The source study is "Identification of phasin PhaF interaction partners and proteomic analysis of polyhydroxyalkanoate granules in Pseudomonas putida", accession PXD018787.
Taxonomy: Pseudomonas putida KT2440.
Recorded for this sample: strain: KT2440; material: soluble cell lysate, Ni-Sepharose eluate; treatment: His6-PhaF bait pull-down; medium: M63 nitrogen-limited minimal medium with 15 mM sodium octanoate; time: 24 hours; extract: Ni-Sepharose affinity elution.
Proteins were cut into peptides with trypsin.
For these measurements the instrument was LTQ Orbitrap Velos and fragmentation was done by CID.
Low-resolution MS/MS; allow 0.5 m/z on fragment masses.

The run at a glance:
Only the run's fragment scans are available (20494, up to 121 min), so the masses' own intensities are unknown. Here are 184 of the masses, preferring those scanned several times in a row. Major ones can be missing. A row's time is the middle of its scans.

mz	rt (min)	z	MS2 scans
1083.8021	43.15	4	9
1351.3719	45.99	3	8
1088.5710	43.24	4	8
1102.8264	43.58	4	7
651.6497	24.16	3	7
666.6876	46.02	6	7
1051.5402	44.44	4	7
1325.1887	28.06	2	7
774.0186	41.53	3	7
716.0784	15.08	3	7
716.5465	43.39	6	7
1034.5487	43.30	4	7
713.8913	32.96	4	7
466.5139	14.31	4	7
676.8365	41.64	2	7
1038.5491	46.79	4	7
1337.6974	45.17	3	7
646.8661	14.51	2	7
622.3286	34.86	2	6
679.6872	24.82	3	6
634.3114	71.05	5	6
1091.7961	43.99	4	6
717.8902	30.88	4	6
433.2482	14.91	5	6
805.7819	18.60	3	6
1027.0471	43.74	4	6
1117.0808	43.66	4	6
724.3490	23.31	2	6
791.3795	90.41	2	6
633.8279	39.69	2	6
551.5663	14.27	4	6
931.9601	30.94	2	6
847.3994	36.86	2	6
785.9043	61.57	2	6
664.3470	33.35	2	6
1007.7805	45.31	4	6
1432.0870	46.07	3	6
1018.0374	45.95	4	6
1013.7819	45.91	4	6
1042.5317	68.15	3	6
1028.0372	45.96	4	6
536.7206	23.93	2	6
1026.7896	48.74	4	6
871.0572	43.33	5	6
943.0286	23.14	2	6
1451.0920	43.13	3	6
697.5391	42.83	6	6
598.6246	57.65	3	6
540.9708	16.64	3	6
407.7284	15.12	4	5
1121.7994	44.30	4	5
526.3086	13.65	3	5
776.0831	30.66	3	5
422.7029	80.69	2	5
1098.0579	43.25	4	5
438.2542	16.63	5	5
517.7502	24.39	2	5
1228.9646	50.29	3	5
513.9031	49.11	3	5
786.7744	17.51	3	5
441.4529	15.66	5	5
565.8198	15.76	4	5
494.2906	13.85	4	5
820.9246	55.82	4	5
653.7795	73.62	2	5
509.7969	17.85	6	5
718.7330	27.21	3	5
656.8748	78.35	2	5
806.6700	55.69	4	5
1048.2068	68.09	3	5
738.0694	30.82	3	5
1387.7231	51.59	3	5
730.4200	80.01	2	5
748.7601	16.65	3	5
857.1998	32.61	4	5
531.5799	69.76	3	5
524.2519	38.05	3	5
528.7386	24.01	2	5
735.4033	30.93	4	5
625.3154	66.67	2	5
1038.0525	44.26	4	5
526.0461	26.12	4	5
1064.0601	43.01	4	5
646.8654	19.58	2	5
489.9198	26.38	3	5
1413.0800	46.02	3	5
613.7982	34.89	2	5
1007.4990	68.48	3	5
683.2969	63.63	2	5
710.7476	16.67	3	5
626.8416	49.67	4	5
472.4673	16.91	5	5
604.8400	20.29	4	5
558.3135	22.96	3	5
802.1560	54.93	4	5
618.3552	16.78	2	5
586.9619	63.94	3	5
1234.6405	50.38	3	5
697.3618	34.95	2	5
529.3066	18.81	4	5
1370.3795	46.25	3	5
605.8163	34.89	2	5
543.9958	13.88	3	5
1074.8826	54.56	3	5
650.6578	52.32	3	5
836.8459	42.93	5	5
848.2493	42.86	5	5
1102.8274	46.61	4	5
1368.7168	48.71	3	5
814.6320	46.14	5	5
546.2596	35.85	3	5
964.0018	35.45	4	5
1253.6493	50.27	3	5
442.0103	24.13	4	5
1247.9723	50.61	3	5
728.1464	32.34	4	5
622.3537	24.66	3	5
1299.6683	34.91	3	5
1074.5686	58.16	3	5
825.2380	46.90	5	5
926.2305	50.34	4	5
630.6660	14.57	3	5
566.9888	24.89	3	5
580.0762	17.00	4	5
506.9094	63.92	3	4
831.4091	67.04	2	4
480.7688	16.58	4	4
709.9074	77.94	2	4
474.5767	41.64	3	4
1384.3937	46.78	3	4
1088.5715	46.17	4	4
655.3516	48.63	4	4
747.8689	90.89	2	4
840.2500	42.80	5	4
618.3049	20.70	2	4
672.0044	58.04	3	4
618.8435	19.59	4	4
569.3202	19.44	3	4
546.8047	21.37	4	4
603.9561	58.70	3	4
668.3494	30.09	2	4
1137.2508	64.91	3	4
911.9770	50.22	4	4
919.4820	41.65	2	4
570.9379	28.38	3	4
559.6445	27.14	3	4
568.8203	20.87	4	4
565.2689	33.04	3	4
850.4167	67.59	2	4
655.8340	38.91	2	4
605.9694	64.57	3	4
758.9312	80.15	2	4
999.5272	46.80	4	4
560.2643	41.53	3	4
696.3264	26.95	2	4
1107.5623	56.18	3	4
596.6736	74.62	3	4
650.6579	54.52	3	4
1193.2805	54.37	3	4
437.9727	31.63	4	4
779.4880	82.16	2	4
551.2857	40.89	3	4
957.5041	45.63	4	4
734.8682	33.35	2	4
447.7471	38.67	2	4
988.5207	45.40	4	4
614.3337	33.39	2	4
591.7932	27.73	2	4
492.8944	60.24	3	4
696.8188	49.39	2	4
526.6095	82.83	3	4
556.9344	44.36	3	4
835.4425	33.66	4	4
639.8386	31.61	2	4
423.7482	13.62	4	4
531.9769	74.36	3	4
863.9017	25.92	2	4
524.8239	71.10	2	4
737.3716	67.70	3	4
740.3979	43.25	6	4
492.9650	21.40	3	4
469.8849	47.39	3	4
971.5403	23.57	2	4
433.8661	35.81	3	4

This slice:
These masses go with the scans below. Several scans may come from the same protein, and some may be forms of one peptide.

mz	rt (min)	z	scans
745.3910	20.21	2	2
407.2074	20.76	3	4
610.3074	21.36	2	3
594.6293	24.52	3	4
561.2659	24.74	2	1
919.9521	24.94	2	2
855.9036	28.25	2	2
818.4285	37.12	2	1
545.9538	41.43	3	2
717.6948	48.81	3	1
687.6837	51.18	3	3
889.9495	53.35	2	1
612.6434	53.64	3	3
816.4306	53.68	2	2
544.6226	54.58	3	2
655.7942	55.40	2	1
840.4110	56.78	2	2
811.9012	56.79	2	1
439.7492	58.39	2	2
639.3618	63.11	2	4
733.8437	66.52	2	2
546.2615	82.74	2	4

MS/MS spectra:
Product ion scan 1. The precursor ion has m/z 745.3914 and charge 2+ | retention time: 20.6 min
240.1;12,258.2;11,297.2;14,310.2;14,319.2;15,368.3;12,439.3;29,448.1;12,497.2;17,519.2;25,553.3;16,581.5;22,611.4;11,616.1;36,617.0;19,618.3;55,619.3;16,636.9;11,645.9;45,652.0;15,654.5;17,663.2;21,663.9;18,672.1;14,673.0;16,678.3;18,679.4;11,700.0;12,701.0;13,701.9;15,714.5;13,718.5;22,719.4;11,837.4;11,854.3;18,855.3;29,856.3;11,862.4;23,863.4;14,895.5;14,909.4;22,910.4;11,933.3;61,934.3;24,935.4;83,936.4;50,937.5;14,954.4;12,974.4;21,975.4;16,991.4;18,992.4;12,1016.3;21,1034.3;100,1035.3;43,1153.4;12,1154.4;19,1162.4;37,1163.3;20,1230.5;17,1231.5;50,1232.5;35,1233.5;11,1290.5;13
Annotation:
319.2 y3 +TAK
448.1 y4 +E
519.2 y5 +A
618.3 y6 +V
862.4 y8 +ED
933.3 y9 +A
1034.3 y10 +T
1162.4 y11 +K
1290.5 y12 +K
645.9 y12 2+
310.2 b3-H2O
439.3 b4-NH3
611.4 b6-NH3
854.3 b8-H2O
855.3 b8-NH3
954.4 b9-NH3
1153.4 b11-H2O
1154.4 b11-NH3
636.9 b12 2+ or y12-H2O 2+
619.3 y6 M+1
856.3 b8-NH3 M+1
863.4 y8 M+1
934.3 y9 M+1
1035.3 y10 M+1
1163.3 y11 M+1
Call: QAKKTAEDVAETAK
Est. probability: 99%
Close rivals: none in contention
From: Polyhydroxyalkanoate granule-associated protein GA2 (PP_5007, Q88D21)

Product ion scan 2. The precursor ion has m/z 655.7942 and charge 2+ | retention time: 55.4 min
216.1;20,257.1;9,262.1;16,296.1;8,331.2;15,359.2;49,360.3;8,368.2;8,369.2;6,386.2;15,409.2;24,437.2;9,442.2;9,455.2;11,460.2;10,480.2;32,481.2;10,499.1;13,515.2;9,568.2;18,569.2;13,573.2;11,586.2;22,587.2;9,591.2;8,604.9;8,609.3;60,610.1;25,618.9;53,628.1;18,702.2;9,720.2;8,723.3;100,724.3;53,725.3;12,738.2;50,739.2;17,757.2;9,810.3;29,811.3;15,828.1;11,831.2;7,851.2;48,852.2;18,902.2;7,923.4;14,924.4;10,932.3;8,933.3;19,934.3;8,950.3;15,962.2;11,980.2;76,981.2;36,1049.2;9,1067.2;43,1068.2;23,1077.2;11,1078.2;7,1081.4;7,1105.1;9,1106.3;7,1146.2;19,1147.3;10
Annotation:
262.1 y2 +DK
409.2 y3 +F
480.2 y4 +A
609.3 y5 +E
738.2 y6 +E
851.2 y7 +L
980.2 y8 +E
1067.2 y9 +S
331.2 b2 +(cam)-WS
460.2 b3 +E
573.2 b4 +L
702.2 b5 +E
831.2 b6 +E
902.2 b7 +A
591.2 y5-H2O
720.2 y6-H2O
442.2 b3-H2O
216.1 a1
481.2 y4 M+1
610.1 y5 M+1
739.2 y6 M+1
852.2 y7 M+1
981.2 y8 M+1
1068.2 y9 M+1
Call: (cam)-WSELEEAFDK
Est. probability: 85%
Close rivals: none in contention
From: Polyhydroxyalkanoate granule-associated protein GA2 (PP_5007, Q88D21)

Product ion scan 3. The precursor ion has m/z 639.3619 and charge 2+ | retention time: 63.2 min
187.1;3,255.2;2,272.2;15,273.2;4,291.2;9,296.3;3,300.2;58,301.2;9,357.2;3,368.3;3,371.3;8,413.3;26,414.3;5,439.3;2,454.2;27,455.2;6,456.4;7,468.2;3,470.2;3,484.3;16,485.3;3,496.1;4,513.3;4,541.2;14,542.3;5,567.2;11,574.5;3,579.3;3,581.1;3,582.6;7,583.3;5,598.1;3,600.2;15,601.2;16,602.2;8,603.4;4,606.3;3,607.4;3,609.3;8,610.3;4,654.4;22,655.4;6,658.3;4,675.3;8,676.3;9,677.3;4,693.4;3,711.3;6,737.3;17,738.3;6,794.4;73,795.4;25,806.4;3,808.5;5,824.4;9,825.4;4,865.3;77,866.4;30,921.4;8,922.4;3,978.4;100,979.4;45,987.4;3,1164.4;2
Annotation: no ion series assigned
Call: not identified

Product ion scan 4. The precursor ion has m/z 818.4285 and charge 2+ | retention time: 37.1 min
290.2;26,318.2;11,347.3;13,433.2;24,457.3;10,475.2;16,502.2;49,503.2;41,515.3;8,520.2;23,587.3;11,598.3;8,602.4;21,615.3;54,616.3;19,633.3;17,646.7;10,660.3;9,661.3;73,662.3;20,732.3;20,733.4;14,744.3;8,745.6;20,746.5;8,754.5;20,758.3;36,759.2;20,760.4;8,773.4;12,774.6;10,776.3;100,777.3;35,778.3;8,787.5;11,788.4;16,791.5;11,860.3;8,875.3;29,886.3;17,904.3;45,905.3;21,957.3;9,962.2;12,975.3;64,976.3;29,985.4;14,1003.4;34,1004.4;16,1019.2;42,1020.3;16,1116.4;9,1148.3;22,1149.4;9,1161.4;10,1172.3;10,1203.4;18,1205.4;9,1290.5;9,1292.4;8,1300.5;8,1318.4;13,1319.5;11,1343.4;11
Annotation:
347.3 y3 +AEK
475.2 y4 +K
661.3 y6 +GE
776.3 y7 +D
904.3 y8 +K
1003.4 y9 +V
1116.4 y10 +L
1203.4 y11 +S
602.4 y11 2+
1318.4 y12 +D
318.2 b2 +(cam)-LF
433.2 b3 +D
520.2 b4 +S
633.3 b5 +L
732.3 b6 +V
860.3 b7 +K
975.3 b8 +D
1161.4 b10 +GE
457.3 y4-H2O
886.3 y8-H2O
985.4 y9-H2O
615.3 b5-H2O
290.2 a2
502.2 b4-H2O or y9 2+
616.3 b5-H2O M+1
662.3 y6 M+1
777.3 y7 M+1
905.3 y8 M+1
976.3 b8 M+1
1004.4 y9 M+1
1319.5 y12 M+1
Call: (cam)-LFDSLVKDGEKAEK
Est. probability: 90%
Close rivals: none in contention
From: Polyhydroxyalkanoate granule-associated protein GA2 (PP_5007, Q88D21)

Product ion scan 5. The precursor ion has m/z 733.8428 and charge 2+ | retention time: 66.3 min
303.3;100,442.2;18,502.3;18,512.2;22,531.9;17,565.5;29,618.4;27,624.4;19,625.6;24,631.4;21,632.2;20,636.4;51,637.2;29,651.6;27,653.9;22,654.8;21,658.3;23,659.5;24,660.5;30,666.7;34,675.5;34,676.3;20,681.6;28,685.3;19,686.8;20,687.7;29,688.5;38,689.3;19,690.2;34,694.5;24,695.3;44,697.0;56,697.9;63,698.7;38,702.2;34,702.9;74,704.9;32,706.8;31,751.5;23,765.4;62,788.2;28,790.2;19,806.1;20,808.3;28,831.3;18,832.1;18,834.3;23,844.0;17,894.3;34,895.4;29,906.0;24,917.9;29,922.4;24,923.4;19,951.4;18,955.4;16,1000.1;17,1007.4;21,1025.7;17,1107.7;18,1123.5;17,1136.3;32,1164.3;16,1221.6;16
Compared with scan 2, this peptide measures about 156.10 Da heavier. Shared peaks include that scan's b5 and b6. Moved by the same mass: that scan's y3 to 565.5 (y4 here), y4 to 636.4 (y5 here), y5 to 765.4 (y6 here), y6 to 894.3 (y7 here), y7 to 1007.4 (y8 here).
Annotation:
303.3 y2 +KR
565.5 y4 +FD
636.4 y5 +A
765.4 y6 +E
894.3 y7 +E
1007.4 y8 +L
1136.3 y9 +E
702.2 b5
831.3 b6 +E
618.4 y5-H2O
442.2 b3-H2O
Call: (cam)-WSELEEAFDKR
Est. probability: 65%
Close rivals: none in contention
From: Polyhydroxyalkanoate granule-associated protein GA2 (PP_5007, Q88D21), if the peptide is right

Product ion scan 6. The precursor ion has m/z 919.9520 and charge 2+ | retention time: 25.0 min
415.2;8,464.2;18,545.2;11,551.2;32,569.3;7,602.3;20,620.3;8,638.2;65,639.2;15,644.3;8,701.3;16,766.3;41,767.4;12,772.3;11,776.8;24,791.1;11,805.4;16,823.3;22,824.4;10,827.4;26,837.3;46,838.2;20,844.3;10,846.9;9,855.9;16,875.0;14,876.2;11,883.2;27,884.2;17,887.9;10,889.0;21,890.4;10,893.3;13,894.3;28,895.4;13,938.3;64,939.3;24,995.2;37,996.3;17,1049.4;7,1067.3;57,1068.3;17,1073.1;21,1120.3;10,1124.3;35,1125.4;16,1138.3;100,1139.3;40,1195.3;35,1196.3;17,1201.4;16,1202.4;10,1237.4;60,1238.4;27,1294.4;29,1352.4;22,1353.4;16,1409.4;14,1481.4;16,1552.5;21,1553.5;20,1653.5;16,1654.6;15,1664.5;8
Annotation:
464.2 y4
551.2 y5 +S
638.2 y6 +S
766.3 y7 +K
837.3 y8 +A
938.3 y9 +T
1067.3 y10 +E
1138.3 y11 +A
569.3 y11 2+
1237.4 y12 +V
1352.4 y13 +D
1481.4 y14 +E
1552.5 y15 +A
776.8 y15 2+
1653.5 y16 +T
827.4 y16 2+
602.3 b5
701.3 b6 +V
772.3 b7 +A
1201.4 b11
1664.5 b16
1049.4 y10-H2O
883.2 b8-H2O
639.2 y6 M+1
767.4 y7 M+1
838.2 y8 M+1
939.3 y9 M+1
1068.3 y10 M+1
1139.3 y11 M+1
1202.4 b11 M+1
1238.4 y12 M+1
1353.4 y13 M+1
1553.5 y15 M+1
1654.6 y16 M+1
Call: (cam)-KTAEDVAETAKSSTTSR
Est. probability: 75%
Close rivals: K(cam)TAEDVAETAKSSTTSR 10%
From: Polyhydroxyalkanoate granule-associated protein GA2 (PP_5007, Q88D21)

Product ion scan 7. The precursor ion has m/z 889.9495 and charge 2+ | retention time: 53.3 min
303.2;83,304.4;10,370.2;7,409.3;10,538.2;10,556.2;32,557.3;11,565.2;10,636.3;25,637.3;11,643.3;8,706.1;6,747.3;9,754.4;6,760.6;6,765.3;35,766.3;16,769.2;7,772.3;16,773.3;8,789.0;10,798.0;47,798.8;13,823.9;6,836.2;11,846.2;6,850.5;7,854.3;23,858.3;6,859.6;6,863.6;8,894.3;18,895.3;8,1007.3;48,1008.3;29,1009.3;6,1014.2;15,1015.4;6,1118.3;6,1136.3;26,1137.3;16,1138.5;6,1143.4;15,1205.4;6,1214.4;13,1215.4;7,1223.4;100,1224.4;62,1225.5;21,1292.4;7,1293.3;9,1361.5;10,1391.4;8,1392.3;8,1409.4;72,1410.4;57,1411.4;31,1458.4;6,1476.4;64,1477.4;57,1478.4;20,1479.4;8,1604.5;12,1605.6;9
Annotation:
303.2 y2 +KR
565.2 y4 +FD
636.3 y5 +A
765.3 y6 +E
894.3 y7 +E
1007.3 y8 +L
1136.3 y9 +E
1223.4 y10 +S
1409.4 y11 +W
769.2 y12 2+ +K
798.0 y13 2+ +G
854.3 y14 2+ +L
370.2 b4
556.2 b5 +W
643.3 b6 +S
772.3 b7 +E
1014.2 b9 +LE
1143.4 b10 +E
1214.4 b11 +A
1361.5 b12 +F
1476.4 b13 +D
1604.5 b14 +K
747.3 y6-H2O
1118.3 y9-H2O
1205.4 y10-H2O
1391.4 y11-H2O
789.0 y13-H2O 2+
538.2 b5-H2O
754.4 b7-H2O
1458.4 b13-H2O
557.3 b5 M+1
637.3 y5 M+1
766.3 y6 M+1
773.3 b7 M+1
895.3 y7 M+1
1008.3 y8 M+1
1015.4 b9 M+1
1137.3 y9 M+1
1215.4 b11 M+1
1224.4 y10 M+1
1410.4 y11 M+1
1477.4 b13 M+1
1605.6 b14 M+1
Call: ALGKWSELEEAFDKR
Est. probability: 99%
Close rivals: none in contention
From: Polyhydroxyalkanoate granule-associated protein GA2 (PP_5007, Q88D21)

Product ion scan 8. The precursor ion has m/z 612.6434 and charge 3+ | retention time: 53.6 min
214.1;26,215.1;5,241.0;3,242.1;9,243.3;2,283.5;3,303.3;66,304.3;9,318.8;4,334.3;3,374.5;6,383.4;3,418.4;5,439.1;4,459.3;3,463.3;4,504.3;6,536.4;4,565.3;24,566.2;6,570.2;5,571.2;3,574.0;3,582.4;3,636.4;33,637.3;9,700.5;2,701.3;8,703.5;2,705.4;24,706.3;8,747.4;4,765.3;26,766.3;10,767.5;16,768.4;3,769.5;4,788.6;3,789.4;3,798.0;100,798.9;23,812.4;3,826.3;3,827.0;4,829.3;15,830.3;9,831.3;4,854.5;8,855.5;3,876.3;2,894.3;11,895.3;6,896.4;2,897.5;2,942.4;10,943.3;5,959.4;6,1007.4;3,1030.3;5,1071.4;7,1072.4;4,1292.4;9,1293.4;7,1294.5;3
Against scan 7, this peptide measures about 57.02 Da heavier. Shared peaks include that scan's y2, y4, y6, y7, y8, y12 2+, y13 2+ and y14 2+. Shifted by that mass: that scan's b6 to 700.5, b7 to 829.3, b9 to 1071.4.
Annotation:
303.3 y2 +KR
418.4 y3 +D
565.3 y4 +F
318.8 y5 2+ +A
765.3 y6 +E
894.3 y7 +E
1007.4 y8 +L
504.3 y8 2+
705.4 y11 2+ +WSE
769.5 y12 2+ +K
798.0 y13 2+ +G
854.5 y14 2+ +L
242.1 b2 +(cam)-AL
700.5 b6
829.3 b7 +E
942.4 b8 +L
1071.4 b9 +E
536.4 b9 2+
767.5 b13 2+
747.4 y6-H2O
214.1 a2 or b4 2+
636.4 y5 or b11 2+
566.2 y4 M+1
766.3 y6 M+1
830.3 b7 M+1
895.3 y7 M+1
943.3 b8 M+1
1072.4 b9 M+1
Call: (cam)-ALGKWSELEEAFDKR
Est. probability: 85%
Close rivals: none in contention
From: Polyhydroxyalkanoate granule-associated protein GA2 (PP_5007, Q88D21)

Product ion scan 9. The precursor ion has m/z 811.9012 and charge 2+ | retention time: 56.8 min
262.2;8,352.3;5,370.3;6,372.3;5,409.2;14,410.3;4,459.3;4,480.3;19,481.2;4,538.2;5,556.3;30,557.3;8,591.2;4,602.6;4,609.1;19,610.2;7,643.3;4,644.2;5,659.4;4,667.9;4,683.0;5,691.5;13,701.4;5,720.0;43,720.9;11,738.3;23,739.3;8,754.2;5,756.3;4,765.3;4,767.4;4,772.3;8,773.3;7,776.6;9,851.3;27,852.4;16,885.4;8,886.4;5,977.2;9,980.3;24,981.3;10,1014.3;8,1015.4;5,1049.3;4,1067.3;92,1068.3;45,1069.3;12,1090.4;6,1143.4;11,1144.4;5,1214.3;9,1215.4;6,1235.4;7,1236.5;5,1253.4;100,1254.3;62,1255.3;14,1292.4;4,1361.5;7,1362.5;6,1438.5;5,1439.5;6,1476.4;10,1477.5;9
Compared with scan 7, the neutral mass is about 156.10 Da lighter. Shared peaks include that scan's b5, b6, b7, b9, b10, b11, b12 and b13. Moved by the same mass: that scan's y4 to 409.2 (y3 here), y5 to 480.3 (y4 here), y6 to 609.1 (y5 here), y7 to 738.3 (y6 here), y8 to 851.3 (y7 here).
Annotation:
262.2 y2 +DK
409.2 y3 +F
480.3 y4 +A
609.1 y5 +E
738.3 y6 +E
851.3 y7 +L
980.3 y8 +E
1067.3 y9 +S
1253.4 y10 +W
691.5 y11 2+ +K
1438.5 y12 +G
720.0 y12 2+
776.6 y13 2+ +L
370.3 b4
556.3 b5 +W
643.3 b6 +S
772.3 b7 +E
885.4 b8 +L
1014.3 b9 +E
1143.4 b10 +E
1214.3 b11 +A
1361.5 b12 +F
1476.4 b13 +D
591.2 y5-H2O
1049.3 y9-H2O
1235.4 y10-H2O
352.3 b4-H2O
538.2 b5-H2O
754.2 b7-H2O
410.3 y3 M+1
481.2 y4 M+1
557.3 b5 M+1
610.2 y5 M+1
739.3 y6 M+1
852.4 y7 M+1
886.4 b8 M+1
981.3 y8 M+1
1015.4 b9 M+1
1068.3 y9 M+1
1144.4 b10 M+1
1215.4 b11 M+1
1254.3 y10 M+1
1362.5 b12 M+1
1477.5 b13 M+1
Call: ALGKWSELEEAFDK
Est. probability: 99%
Close rivals: none in contention
From: Polyhydroxyalkanoate granule-associated protein GA2 (PP_5007, Q88D21)

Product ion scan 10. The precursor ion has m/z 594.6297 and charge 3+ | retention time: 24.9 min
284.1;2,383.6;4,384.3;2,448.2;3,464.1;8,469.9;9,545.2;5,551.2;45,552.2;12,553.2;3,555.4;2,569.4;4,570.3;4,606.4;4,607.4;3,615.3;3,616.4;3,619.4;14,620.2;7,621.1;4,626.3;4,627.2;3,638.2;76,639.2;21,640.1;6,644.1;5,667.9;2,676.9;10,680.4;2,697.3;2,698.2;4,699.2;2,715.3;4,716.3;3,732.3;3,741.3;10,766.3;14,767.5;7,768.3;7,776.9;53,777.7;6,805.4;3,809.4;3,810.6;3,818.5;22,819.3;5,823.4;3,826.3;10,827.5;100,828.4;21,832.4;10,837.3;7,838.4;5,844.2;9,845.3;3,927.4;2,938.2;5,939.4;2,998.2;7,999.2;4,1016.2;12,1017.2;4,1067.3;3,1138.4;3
Annotation:
464.1 y4
551.2 y5 +S
638.2 y6 +S
766.3 y7 +K
383.6 y7 2+
837.3 y8 +A
469.9 y9 2+ +T
619.4 y12 2+ +VAE
676.9 y13 2+ +D
741.3 y14 2+ +E
776.9 y15 2+ +A
827.5 y16 2+ +T
545.2 b5
715.3 b7 +VA
844.2 b8 +E
1016.2 b10 +TA
818.5 y16-H2O 2+
697.3 b7-H2O
698.2 b7-NH3
826.3 b8-H2O
927.4 b9-H2O
552.2 y5 M+1
639.2 y6 M+1
699.2 b7-NH3 M+1
767.5 y7 M+1
838.4 y8 M+1
845.3 b8 M+1
1017.2 b10 M+1
Call: KTAEDVAETAKSSTTSR
Est. probability: 99%
Close rivals: none in contention
From: Polyhydroxyalkanoate granule-associated protein GA2 (PP_5007, Q88D21)

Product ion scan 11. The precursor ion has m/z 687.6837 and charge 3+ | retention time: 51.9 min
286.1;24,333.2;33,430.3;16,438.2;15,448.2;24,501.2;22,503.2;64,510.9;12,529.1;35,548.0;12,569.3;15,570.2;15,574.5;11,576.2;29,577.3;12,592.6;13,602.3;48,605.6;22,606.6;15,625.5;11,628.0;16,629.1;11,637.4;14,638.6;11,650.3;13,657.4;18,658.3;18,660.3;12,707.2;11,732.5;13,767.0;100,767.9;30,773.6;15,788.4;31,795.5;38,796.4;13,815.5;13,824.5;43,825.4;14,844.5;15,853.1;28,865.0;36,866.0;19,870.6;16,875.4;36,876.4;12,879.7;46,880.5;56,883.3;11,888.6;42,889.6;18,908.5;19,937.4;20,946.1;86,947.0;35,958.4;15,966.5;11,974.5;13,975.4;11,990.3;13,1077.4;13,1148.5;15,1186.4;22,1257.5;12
Annotation:
333.2 y3 +GEK
448.2 y4 +D
576.2 y5 +K
788.4 y7 +LV
875.4 y8 +S
438.2 y8 2+
569.3 y10 2+ +FD
767.0 y14 2+
824.5 y15 2+ +D
888.6 y16 2+ +Q
946.1 y17 2+ +D
286.1 b2 +(cam)-ID
529.1 b4 +QD
637.4 b11 2+
865.0 b15 2+
958.4 b17 2+ +GE
658.3 y6-NH3
815.5 y15-H2O 2+
501.2 a4
577.3 y5 M+1
876.4 y8 M+1
Call: (cam)-IDQDGPKLFDSLVKDGEK
Est. probability: 55%
Close rivals: ID(cam)QDGPKLFDSLVKDGEK 15%
From: Polyhydroxyalkanoate granule-associated protein GA2 (PP_5007, Q88D21), if the peptide is right

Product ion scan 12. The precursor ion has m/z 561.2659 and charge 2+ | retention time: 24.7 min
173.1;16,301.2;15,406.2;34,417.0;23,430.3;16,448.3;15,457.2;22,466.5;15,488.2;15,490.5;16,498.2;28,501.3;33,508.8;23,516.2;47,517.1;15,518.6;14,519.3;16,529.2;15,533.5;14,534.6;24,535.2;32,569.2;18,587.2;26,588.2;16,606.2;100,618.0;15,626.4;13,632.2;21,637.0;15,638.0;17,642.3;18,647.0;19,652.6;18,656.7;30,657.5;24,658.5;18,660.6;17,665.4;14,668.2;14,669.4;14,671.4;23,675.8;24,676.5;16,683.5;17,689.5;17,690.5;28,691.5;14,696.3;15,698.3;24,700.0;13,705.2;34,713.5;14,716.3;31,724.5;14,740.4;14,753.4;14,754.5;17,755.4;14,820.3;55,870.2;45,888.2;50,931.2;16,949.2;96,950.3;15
Annotation:
406.2 y4
535.2 y5 +E
606.2 y6 +A
705.2 y7 +V
820.3 y8 +D
949.2 y9 +E
173.1 b2 +TA
417.0 b4 +ED
516.2 b5 +V
587.2 b6 +A
716.3 b7 +E
888.2 b9 +TA
498.2 b5-H2O
569.2 b6-H2O
698.3 b7-H2O
517.1 b5 M+1
950.3 y9 M+1
Call: TAEDVAETAKS
Est. probability: 99%
Close rivals: none in contention
From: Polyhydroxyalkanoate granule-associated protein GA2 (PP_5007, Q88D21)

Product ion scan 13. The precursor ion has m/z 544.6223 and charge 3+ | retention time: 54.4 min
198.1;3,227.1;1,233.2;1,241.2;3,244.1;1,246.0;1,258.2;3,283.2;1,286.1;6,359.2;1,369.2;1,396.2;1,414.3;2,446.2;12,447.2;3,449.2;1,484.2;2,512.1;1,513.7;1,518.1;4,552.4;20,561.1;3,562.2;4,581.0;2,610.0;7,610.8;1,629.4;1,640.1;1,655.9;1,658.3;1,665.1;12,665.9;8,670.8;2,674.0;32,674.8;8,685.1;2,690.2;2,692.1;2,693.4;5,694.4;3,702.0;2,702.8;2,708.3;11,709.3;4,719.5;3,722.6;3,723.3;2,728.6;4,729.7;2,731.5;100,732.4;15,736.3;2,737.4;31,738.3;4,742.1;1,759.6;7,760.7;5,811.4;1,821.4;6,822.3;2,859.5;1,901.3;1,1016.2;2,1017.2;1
Annotation:
446.2 y4
561.1 y5 +D
708.3 y6 +F
821.4 y7 +L
552.4 y10 2+ +GPK
610.0 y11 2+ +D
674.0 y12 2+ +Q
731.5 y13 2+ +D
286.1 b2 +(cam)-ID
665.1 b6-H2O or y12-H2O 2+
447.2 y4 M+1
709.3 y6 M+1
822.3 y7 M+1
Call: (cam)-IDQDGPKLFDSLVK
Est. probability: 50%
Close rivals: ID(cam)QDGPKLFDSLVK 15%
From: Polyhydroxyalkanoate granule-associated protein GA2 (PP_5007, Q88D21), if the peptide is right

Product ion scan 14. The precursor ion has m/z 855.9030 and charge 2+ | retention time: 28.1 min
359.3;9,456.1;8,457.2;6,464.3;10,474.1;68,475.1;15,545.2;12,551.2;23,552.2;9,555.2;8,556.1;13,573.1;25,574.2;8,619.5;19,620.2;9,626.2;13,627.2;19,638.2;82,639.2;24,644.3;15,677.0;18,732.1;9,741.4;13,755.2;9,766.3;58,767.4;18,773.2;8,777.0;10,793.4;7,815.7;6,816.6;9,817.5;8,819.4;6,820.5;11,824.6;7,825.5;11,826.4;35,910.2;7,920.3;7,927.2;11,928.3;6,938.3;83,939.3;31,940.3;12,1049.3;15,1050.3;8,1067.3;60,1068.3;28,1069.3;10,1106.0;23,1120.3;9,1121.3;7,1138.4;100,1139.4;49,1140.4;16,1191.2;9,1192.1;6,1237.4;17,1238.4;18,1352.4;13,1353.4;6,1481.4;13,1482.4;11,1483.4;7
Against scan 10, the neutral mass is about 71.08 Da lighter. The peaks in common include that scan's y4, y5, y6, y7, y12 2+, y13 2+, y14 2+ and y15 2+. Shifted by that mass: that scan's b5 to 474.1 (b4 here), b7 to 644.3 (b6 here), b8 to 773.2 (b7 here).
Annotation:
464.3 y4
551.2 y5 +S
638.2 y6 +S
766.3 y7 +K
938.3 y9 +TA
1067.3 y10 +E
1138.4 y11 +A
1237.4 y12 +V
619.5 y12 2+
1352.4 y13 +D
677.0 y13 2+
1481.4 y14 +E
741.4 y14 2+
777.0 y15 2+ +A
359.3 b3 +(cam)-TAE
474.1 b4 +D
573.1 b5 +V
644.3 b6 +A
773.2 b7 +E
819.4 y8-H2O
920.3 y9-H2O
456.1 b4-H2O
555.2 b5-H2O
626.2 b6-H2O
755.2 b7-H2O
927.2 b9-H2O
545.2 a5
475.1 b4 M+1
552.2 y5 M+1
574.2 b5 M+1
639.2 y6 M+1
767.4 y7 M+1
928.3 b9-H2O M+1
939.3 y9 M+1
1068.3 y10 M+1
1139.4 y11 M+1
1353.4 y13 M+1
1482.4 y14 M+1
Call: (cam)-TAEDVAETAKSSTTSR
Est. probability: 80%
Close rivals: none in contention
From: Polyhydroxyalkanoate granule-associated protein GA2 (PP_5007, Q88D21), if the peptide is right

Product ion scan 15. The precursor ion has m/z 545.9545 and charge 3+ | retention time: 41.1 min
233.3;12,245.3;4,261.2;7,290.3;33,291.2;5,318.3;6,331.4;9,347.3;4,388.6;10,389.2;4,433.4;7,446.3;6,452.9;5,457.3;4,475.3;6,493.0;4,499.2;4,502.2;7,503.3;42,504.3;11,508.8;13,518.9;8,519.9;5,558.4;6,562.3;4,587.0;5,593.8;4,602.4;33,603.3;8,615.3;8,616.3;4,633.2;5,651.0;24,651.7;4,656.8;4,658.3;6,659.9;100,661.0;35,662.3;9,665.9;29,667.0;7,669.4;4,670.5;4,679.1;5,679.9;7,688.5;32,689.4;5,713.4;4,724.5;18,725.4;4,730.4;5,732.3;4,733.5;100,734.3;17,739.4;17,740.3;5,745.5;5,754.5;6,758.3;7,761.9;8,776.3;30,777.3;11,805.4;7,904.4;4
Same neutral mass as scan 4, in a different charge state, but 4 min later. Recurring here: scan 4's b3, b5, b6, y3, y4, y7, y8 and y11 2+.
Annotation:
347.3 y3 +AEK
475.3 y4 +K
331.4 y6 2+ +GE
776.3 y7 +D
388.6 y7 2+
904.4 y8 +K
452.9 y8 2+
602.4 y11 2+ +SLV
659.9 y12 2+ +D
733.5 y13 2+ +F
318.3 b2 +(cam)-LF
433.4 b3 +D
633.2 b5 +SL
732.3 b6 +V
745.5 b13 2+
457.3 y4-H2O
651.0 y12-H2O 2+
724.5 y13-H2O 2+
290.3 a2
777.3 y7 M+1
Call: (cam)-LFDSLVKDGEKAEK
Est. probability: 65%
Close rivals: LFD(cam)SLVKDGEKAEK 5%
From: Polyhydroxyalkanoate granule-associated protein GA2 (PP_5007, Q88D21), if the peptide is right

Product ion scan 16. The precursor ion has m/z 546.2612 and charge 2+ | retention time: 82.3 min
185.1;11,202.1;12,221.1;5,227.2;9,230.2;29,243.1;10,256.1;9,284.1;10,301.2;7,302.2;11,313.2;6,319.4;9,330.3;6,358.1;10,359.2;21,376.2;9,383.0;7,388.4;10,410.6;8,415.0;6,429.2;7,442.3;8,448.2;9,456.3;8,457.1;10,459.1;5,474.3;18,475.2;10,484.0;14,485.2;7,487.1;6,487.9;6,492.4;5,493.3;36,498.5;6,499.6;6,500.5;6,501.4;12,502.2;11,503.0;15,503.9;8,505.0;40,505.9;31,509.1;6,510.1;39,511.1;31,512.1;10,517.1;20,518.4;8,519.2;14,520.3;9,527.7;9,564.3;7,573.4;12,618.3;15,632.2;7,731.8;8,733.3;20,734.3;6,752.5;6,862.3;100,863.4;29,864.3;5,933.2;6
Compared with scan 1, this peptide measures about 398.26 Da lighter. Recurring here: scan 1's y3, y4, y5, y6 and y8.
Annotation:
319.4 y3 +TAK
448.2 y4 +E
519.2 y5 +A
618.3 y6 +V
733.3 y7 +D
862.3 y8 +E
230.2 b2 +(cam)-TA
359.2 b3 +E
474.3 b4 +D
573.4 b5 +V
302.2 y3-NH3
501.4 y5-H2O
456.3 b4-H2O
202.1 a2
734.3 y7 M+1
863.4 y8 M+1
Call: (cam)-TAEDVAETAK
Est. probability: 80%
Close rivals: none in contention
From: Polyhydroxyalkanoate granule-associated protein GA2 (PP_5007, Q88D21), if the peptide is right

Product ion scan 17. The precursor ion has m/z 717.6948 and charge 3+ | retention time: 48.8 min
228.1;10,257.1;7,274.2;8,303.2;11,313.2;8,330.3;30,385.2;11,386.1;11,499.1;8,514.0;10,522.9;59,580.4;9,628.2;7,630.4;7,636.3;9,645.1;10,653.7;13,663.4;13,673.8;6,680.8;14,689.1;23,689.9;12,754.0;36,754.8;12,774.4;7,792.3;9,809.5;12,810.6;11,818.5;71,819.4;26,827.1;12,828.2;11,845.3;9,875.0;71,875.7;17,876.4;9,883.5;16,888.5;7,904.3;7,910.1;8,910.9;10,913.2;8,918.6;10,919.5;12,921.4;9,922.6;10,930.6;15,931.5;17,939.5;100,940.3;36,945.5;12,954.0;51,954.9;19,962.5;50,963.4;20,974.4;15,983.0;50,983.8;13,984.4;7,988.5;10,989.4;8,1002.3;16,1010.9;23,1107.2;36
Annotation:
522.9 y9 2+
580.4 y10 2+ +D
754.0 y13 2+ +EAF
818.5 y14 2+ +E
875.0 y15 2+ +L
939.5 y16 2+ +E
983.0 y17 2+ +S
274.2 b2 +WS
774.4 b6
845.3 b7 +A
945.5 b16 2+
630.4 y6-NH3
257.1 b2-NH3
385.2 b3-H2O
645.1 b5 or y11-H2O 2+
Call: WSELEEAFDKRLNSAISR
Est. probability: 99%
Close rivals: none in contention
From: Polyhydroxyalkanoate granule-associated protein GA2 (PP_5007, Q88D21)

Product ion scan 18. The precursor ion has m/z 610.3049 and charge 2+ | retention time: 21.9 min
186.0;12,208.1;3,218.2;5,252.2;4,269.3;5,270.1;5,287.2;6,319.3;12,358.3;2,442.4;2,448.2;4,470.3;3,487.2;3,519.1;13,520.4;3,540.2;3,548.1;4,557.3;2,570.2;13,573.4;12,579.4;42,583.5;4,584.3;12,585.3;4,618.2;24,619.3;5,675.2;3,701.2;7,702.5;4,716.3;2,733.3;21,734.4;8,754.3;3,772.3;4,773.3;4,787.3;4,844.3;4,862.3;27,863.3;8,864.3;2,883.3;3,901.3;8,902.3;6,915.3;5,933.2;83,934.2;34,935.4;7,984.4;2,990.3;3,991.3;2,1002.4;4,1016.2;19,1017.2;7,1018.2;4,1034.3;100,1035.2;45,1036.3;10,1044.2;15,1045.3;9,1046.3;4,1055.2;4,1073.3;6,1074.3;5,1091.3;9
Relative to scan 1, the neutral mass is about 270.17 Da lighter. The peaks in common include scan 1's y3, y4, y5, y6, y8, y9 and y10.
Annotation:
319.3 y3 +TAK
448.2 y4 +E
519.1 y5 +A
618.2 y6 +V
733.3 y7 +D
862.3 y8 +E
933.2 y9 +A
1034.3 y10 +T
186.0 b1 +(cam)-K
287.2 b2 +T
487.2 b4 +AE
701.2 b6 +DV
772.3 b7 +A
901.3 b8 +E
1002.4 b9 +T
1073.3 b10 +A
716.3 y7-NH3
844.3 y8-H2O
915.3 y9-H2O
270.1 b2-NH3
754.3 b7-H2O
883.3 b8-H2O
984.4 b9-H2O
619.3 y6 M+1
734.4 y7 M+1
863.3 y8 M+1
902.3 b8 M+1
934.2 y9 M+1
1035.2 y10 M+1
1074.3 b10 M+1
Call: (cam)-KTAEDVAETAK
Est. probability: 80%
Close rivals: K(cam)TAEDVAETAK 10%
From: Polyhydroxyalkanoate granule-associated protein GA2 (PP_5007, Q88D21)

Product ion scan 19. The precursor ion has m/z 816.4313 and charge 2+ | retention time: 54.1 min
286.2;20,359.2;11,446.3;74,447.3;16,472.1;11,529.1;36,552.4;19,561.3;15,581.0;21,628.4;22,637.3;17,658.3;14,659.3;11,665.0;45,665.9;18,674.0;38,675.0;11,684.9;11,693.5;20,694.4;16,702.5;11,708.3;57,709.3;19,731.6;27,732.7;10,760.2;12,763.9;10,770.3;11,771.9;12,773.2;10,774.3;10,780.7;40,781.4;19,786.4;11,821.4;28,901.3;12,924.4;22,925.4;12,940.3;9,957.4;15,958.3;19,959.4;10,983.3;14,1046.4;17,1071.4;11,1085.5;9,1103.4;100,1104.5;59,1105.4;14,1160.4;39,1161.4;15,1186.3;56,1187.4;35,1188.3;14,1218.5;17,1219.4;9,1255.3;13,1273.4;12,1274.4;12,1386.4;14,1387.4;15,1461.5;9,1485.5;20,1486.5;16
Annotation:
359.2 y3 +LVK
446.3 y4 +S
561.3 y5 +D
708.3 y6 +F
821.4 y7 +L
1046.4 y9 +PK
1103.4 y10 +G
552.4 y10 2+
1218.5 y11 +D
674.0 y12 2+ +Q
1461.5 y13 +D
731.6 y13 2+
286.2 b2 +(cam)-ID
529.1 b4 +QD
924.4 b8
1071.4 b9 +F
1186.3 b10 +D
1273.4 b11 +S
637.3 b11 2+
1386.4 b12 +L
1485.5 b13 +V
1085.5 y10-H2O
665.0 b6-H2O or y12-H2O 2+
447.3 y4 M+1
709.3 y6 M+1
925.4 b8 M+1
1104.5 y10 M+1
1187.4 b10 M+1
1219.4 y11 M+1
1486.5 b13 M+1
Call: (cam)-IDQDGPKLFDSLVK
Est. probability: 70%
Close rivals: ID(cam)QDGPKLFDSLVK 15%
From: Polyhydroxyalkanoate granule-associated protein GA2 (PP_5007, Q88D21)

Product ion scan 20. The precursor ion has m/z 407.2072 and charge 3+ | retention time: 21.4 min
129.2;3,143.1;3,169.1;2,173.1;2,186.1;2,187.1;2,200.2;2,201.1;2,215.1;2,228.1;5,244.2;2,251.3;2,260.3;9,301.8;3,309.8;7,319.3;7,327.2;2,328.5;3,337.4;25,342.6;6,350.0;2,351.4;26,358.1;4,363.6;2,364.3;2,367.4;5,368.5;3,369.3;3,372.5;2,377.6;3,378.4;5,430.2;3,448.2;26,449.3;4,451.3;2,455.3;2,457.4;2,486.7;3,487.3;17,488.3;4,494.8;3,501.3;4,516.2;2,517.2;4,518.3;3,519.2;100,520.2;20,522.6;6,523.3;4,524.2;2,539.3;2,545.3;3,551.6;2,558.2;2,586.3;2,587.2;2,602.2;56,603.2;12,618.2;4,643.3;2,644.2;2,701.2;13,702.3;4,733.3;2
Relative to scan 1, the neutral mass is about 270.17 Da lighter. The peaks in common include scan 1's y3, y4, y5 and y6.
Annotation:
319.3 y3 +TAK
448.2 y4 +E
519.2 y5 +A
260.3 y5 2+
618.2 y6 +V
733.3 y7 +D
186.1 b1 +(cam)-K
358.1 b3 +TA
487.3 b4 +E
602.2 b5 +D
701.2 b6 +V
351.4 b6 2+
449.3 y4 M+1
488.3 b4 M+1
520.2 y5 M+1
603.2 b5 M+1
702.3 b6 M+1
Call: (cam)-KTAEDVAETAK
Est. probability: 55%
Close rivals: K(cam)TAEDVAETAK 30%
From: Polyhydroxyalkanoate granule-associated protein GA2 (PP_5007, Q88D21)

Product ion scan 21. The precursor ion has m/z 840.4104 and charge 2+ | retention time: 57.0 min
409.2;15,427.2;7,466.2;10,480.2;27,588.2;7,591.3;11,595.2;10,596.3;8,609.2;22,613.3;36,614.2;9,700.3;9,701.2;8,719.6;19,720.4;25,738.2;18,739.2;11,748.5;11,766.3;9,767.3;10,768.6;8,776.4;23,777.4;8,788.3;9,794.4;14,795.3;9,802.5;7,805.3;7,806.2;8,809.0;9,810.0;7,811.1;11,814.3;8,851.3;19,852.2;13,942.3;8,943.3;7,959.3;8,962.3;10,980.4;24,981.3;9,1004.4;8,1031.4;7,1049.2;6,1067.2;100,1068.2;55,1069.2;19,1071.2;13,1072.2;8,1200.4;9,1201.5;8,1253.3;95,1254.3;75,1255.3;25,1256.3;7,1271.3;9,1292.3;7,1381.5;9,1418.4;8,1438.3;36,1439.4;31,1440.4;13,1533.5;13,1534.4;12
Against scan 9, the neutral mass is about 57.02 Da heavier. Shared peaks include scan 9's y5, y6, y7, y8, y9, y10, y12 and y13 2+. Moved by the same mass: that scan's b4 to 427.2, b5 to 613.3, b6 to 700.3, b8 to 942.3, b10 to 1200.4.
Annotation:
480.2 y4
609.2 y5 +E
738.2 y6 +E
851.3 y7 +L
980.4 y8 +E
1067.2 y9 +S
1253.3 y10 +W
1381.5 y11 +K
1438.3 y12 +G
776.4 y13 2+ +L
427.2 b4
613.3 b5 +W
700.3 b6 +S
942.3 b8 +EL
1200.4 b10 +EE
1418.4 b12 +AF
1533.5 b13 +D
591.3 y5-H2O
962.3 y8-H2O
1049.2 y9-H2O
595.2 b5-H2O
409.2 y3 or b4-H2O
767.3 b13 2+ or y13-H2O 2+
614.2 b5 M+1
739.2 y6 M+1
852.2 y7 M+1
981.3 y8 M+1
1068.2 y9 M+1
1201.5 b10 M+1
1254.3 y10 M+1
1439.4 y12 M+1
1534.4 b13 M+1
Call: (cam)-ALGKWSELEEAFDK
Est. probability: 70%
Close rivals: none in contention
From: Polyhydroxyalkanoate granule-associated protein GA2 (PP_5007, Q88D21), if the peptide is right

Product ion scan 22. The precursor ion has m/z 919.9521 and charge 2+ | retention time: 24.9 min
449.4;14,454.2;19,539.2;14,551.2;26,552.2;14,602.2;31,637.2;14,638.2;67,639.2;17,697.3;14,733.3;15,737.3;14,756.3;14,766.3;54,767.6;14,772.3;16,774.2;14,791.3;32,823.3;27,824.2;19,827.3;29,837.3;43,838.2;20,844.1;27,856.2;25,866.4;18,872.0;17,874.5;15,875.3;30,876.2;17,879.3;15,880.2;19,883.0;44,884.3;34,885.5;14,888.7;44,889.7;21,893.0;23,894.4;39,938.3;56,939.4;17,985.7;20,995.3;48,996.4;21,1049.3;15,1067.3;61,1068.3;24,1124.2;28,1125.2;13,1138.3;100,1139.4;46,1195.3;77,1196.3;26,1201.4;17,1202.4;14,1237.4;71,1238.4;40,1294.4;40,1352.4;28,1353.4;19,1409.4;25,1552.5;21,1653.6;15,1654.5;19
Compared with scan 10, this peptide measures about 57.02 Da heavier. The peaks in common include scan 10's y5, y6, y7, y8 and y16 2+. Moved by the same mass: that scan's b5 to 602.2, b7 to 772.3.
Annotation:
551.2 y5
638.2 y6 +S
766.3 y7 +K
837.3 y8 +A
938.3 y9 +T
1067.3 y10 +E
1138.3 y11 +A
1237.4 y12 +V
1352.4 y13 +D
1552.5 y15 +AE
1653.6 y16 +T
827.3 y16 2+
602.2 b5
772.3 b7 +VA
1201.4 b11
639.2 y6 M+1
838.2 y8 M+1
939.4 y9 M+1
1068.3 y10 M+1
1139.4 y11 M+1
1202.4 b11 M+1
1238.4 y12 M+1
1353.4 y13 M+1
1654.5 y16 M+1
Call: (cam)-KTAEDVAETAKSSTTSR
Est. probability: 75%
Close rivals: K(cam)TAEDVAETAKSSTTSR 10%
From: Polyhydroxyalkanoate granule-associated protein GA2 (PP_5007, Q88D21)

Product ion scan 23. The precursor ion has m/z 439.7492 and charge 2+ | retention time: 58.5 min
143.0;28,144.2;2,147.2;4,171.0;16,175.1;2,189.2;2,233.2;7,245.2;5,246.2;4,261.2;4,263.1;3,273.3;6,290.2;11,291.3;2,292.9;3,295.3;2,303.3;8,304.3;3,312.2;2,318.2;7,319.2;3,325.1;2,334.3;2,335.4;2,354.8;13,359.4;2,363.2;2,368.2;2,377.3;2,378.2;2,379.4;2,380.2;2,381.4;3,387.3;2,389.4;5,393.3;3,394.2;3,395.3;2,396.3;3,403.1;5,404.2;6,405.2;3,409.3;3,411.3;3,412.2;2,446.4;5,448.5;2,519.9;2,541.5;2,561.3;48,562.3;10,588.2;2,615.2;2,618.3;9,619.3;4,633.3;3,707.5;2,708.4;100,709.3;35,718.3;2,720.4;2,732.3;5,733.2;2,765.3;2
Relative to scan 4, this peptide measures about 757.36 Da lighter. Shared peaks include scan 4's b2, b5 and b6. Moved by the same mass: that scan's y8 to 147.2 (y1 here), y9 to 246.2 (y2 here), y10 to 359.4 (y3 here), y11 to 446.4 (y4 here), y12 to 561.3 (y5 here).
Annotation:
147.2 y1 +K
246.2 y2 +V
359.4 y3 +L
446.4 y4 +S
561.3 y5 +D
708.4 y6 +F
354.8 y6 2+
171.0 b1 +(cam)-L
318.2 b2 +F
633.3 b5 +DSL
732.3 b6 +V
615.2 b5-H2O
143.0 a1
290.2 a2
562.3 y5 M+1
709.3 y6 M+1
733.2 b6 M+1
Call: (cam)-LFDSLVK
Est. probability: 85%
Close rivals: none in contention
From: Polyhydroxyalkanoate granule-associated protein GA2 (PP_5007, Q88D21)

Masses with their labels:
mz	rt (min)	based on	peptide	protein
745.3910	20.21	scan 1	QAKKTAEDVAETAK	Polyhydroxyalkanoate granule-associated protein GA2 (Q88D21)
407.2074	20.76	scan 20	(cam)-KTAEDVAETAK (site uncertain)	Polyhydroxyalkanoate granule-associated protein GA2 (Q88D21)
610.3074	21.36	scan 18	(cam)-KTAEDVAETAK (site uncertain)	Polyhydroxyalkanoate granule-associated protein GA2 (Q88D21)
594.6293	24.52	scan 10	KTAEDVAETAKSSTTSR	Polyhydroxyalkanoate granule-associated protein GA2 (Q88D21)
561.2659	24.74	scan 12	TAEDVAETAKS	Polyhydroxyalkanoate granule-associated protein GA2 (Q88D21)
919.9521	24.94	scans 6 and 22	(cam)-KTAEDVAETAKSSTTSR (site uncertain)	Polyhydroxyalkanoate granule-associated protein GA2 (Q88D21)
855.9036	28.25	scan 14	(cam)-TAEDVAETAKSSTTSR (uncertain)	Polyhydroxyalkanoate granule-associated protein GA2 (Q88D21), if the peptide is right
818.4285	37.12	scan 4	(cam)-LFDSLVKDGEKAEK	Polyhydroxyalkanoate granule-associated protein GA2 (Q88D21)
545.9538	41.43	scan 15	(cam)-LFDSLVKDGEKAEK (uncertain)	Polyhydroxyalkanoate granule-associated protein GA2 (Q88D21), if the peptide is right
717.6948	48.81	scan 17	WSELEEAFDKRLNSAISR	Polyhydroxyalkanoate granule-associated protein GA2 (Q88D21)
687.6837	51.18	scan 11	(cam)-IDQDGPKLFDSLVKDGEK (uncertain)	Polyhydroxyalkanoate granule-associated protein GA2 (Q88D21), if the peptide is right
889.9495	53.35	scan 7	ALGKWSELEEAFDKR	Polyhydroxyalkanoate granule-associated protein GA2 (Q88D21)
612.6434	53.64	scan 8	(cam)-ALGKWSELEEAFDKR	Polyhydroxyalkanoate granule-associated protein GA2 (Q88D21)
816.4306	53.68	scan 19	(cam)-IDQDGPKLFDSLVK (site uncertain)	Polyhydroxyalkanoate granule-associated protein GA2 (Q88D21)
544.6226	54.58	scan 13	(cam)-IDQDGPKLFDSLVK (uncertain)	Polyhydroxyalkanoate granule-associated protein GA2 (Q88D21), if the peptide is right
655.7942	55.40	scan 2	(cam)-WSELEEAFDK	Polyhydroxyalkanoate granule-associated protein GA2 (Q88D21)
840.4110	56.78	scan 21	(cam)-ALGKWSELEEAFDK (uncertain)	Polyhydroxyalkanoate granule-associated protein GA2 (Q88D21), if the peptide is right
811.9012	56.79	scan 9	ALGKWSELEEAFDK	Polyhydroxyalkanoate granule-associated protein GA2 (Q88D21)
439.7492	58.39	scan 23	(cam)-LFDSLVK	Polyhydroxyalkanoate granule-associated protein GA2 (Q88D21)
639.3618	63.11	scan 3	not assigned	-
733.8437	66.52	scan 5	(cam)-WSELEEAFDKR (uncertain)	Polyhydroxyalkanoate granule-associated protein GA2 (Q88D21), if the peptide is right
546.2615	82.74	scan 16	(cam)-TAEDVAETAK (uncertain)	Polyhydroxyalkanoate granule-associated protein GA2 (Q88D21), if the peptide is right

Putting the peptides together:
- Scans 1, 2, 4, 6, 7, 8, 9, 10, 12, 17, 18, 19, 20, 22 and 23: 11 peptides of Polyhydroxyalkanoate granule-associated protein GA2 (PP_5007, Q88D21). These scans cover residues 36-76 and 84-105 of its 261 residues. Scans 5, 11, 13, 14, 15, 16 and 21 may belong here too.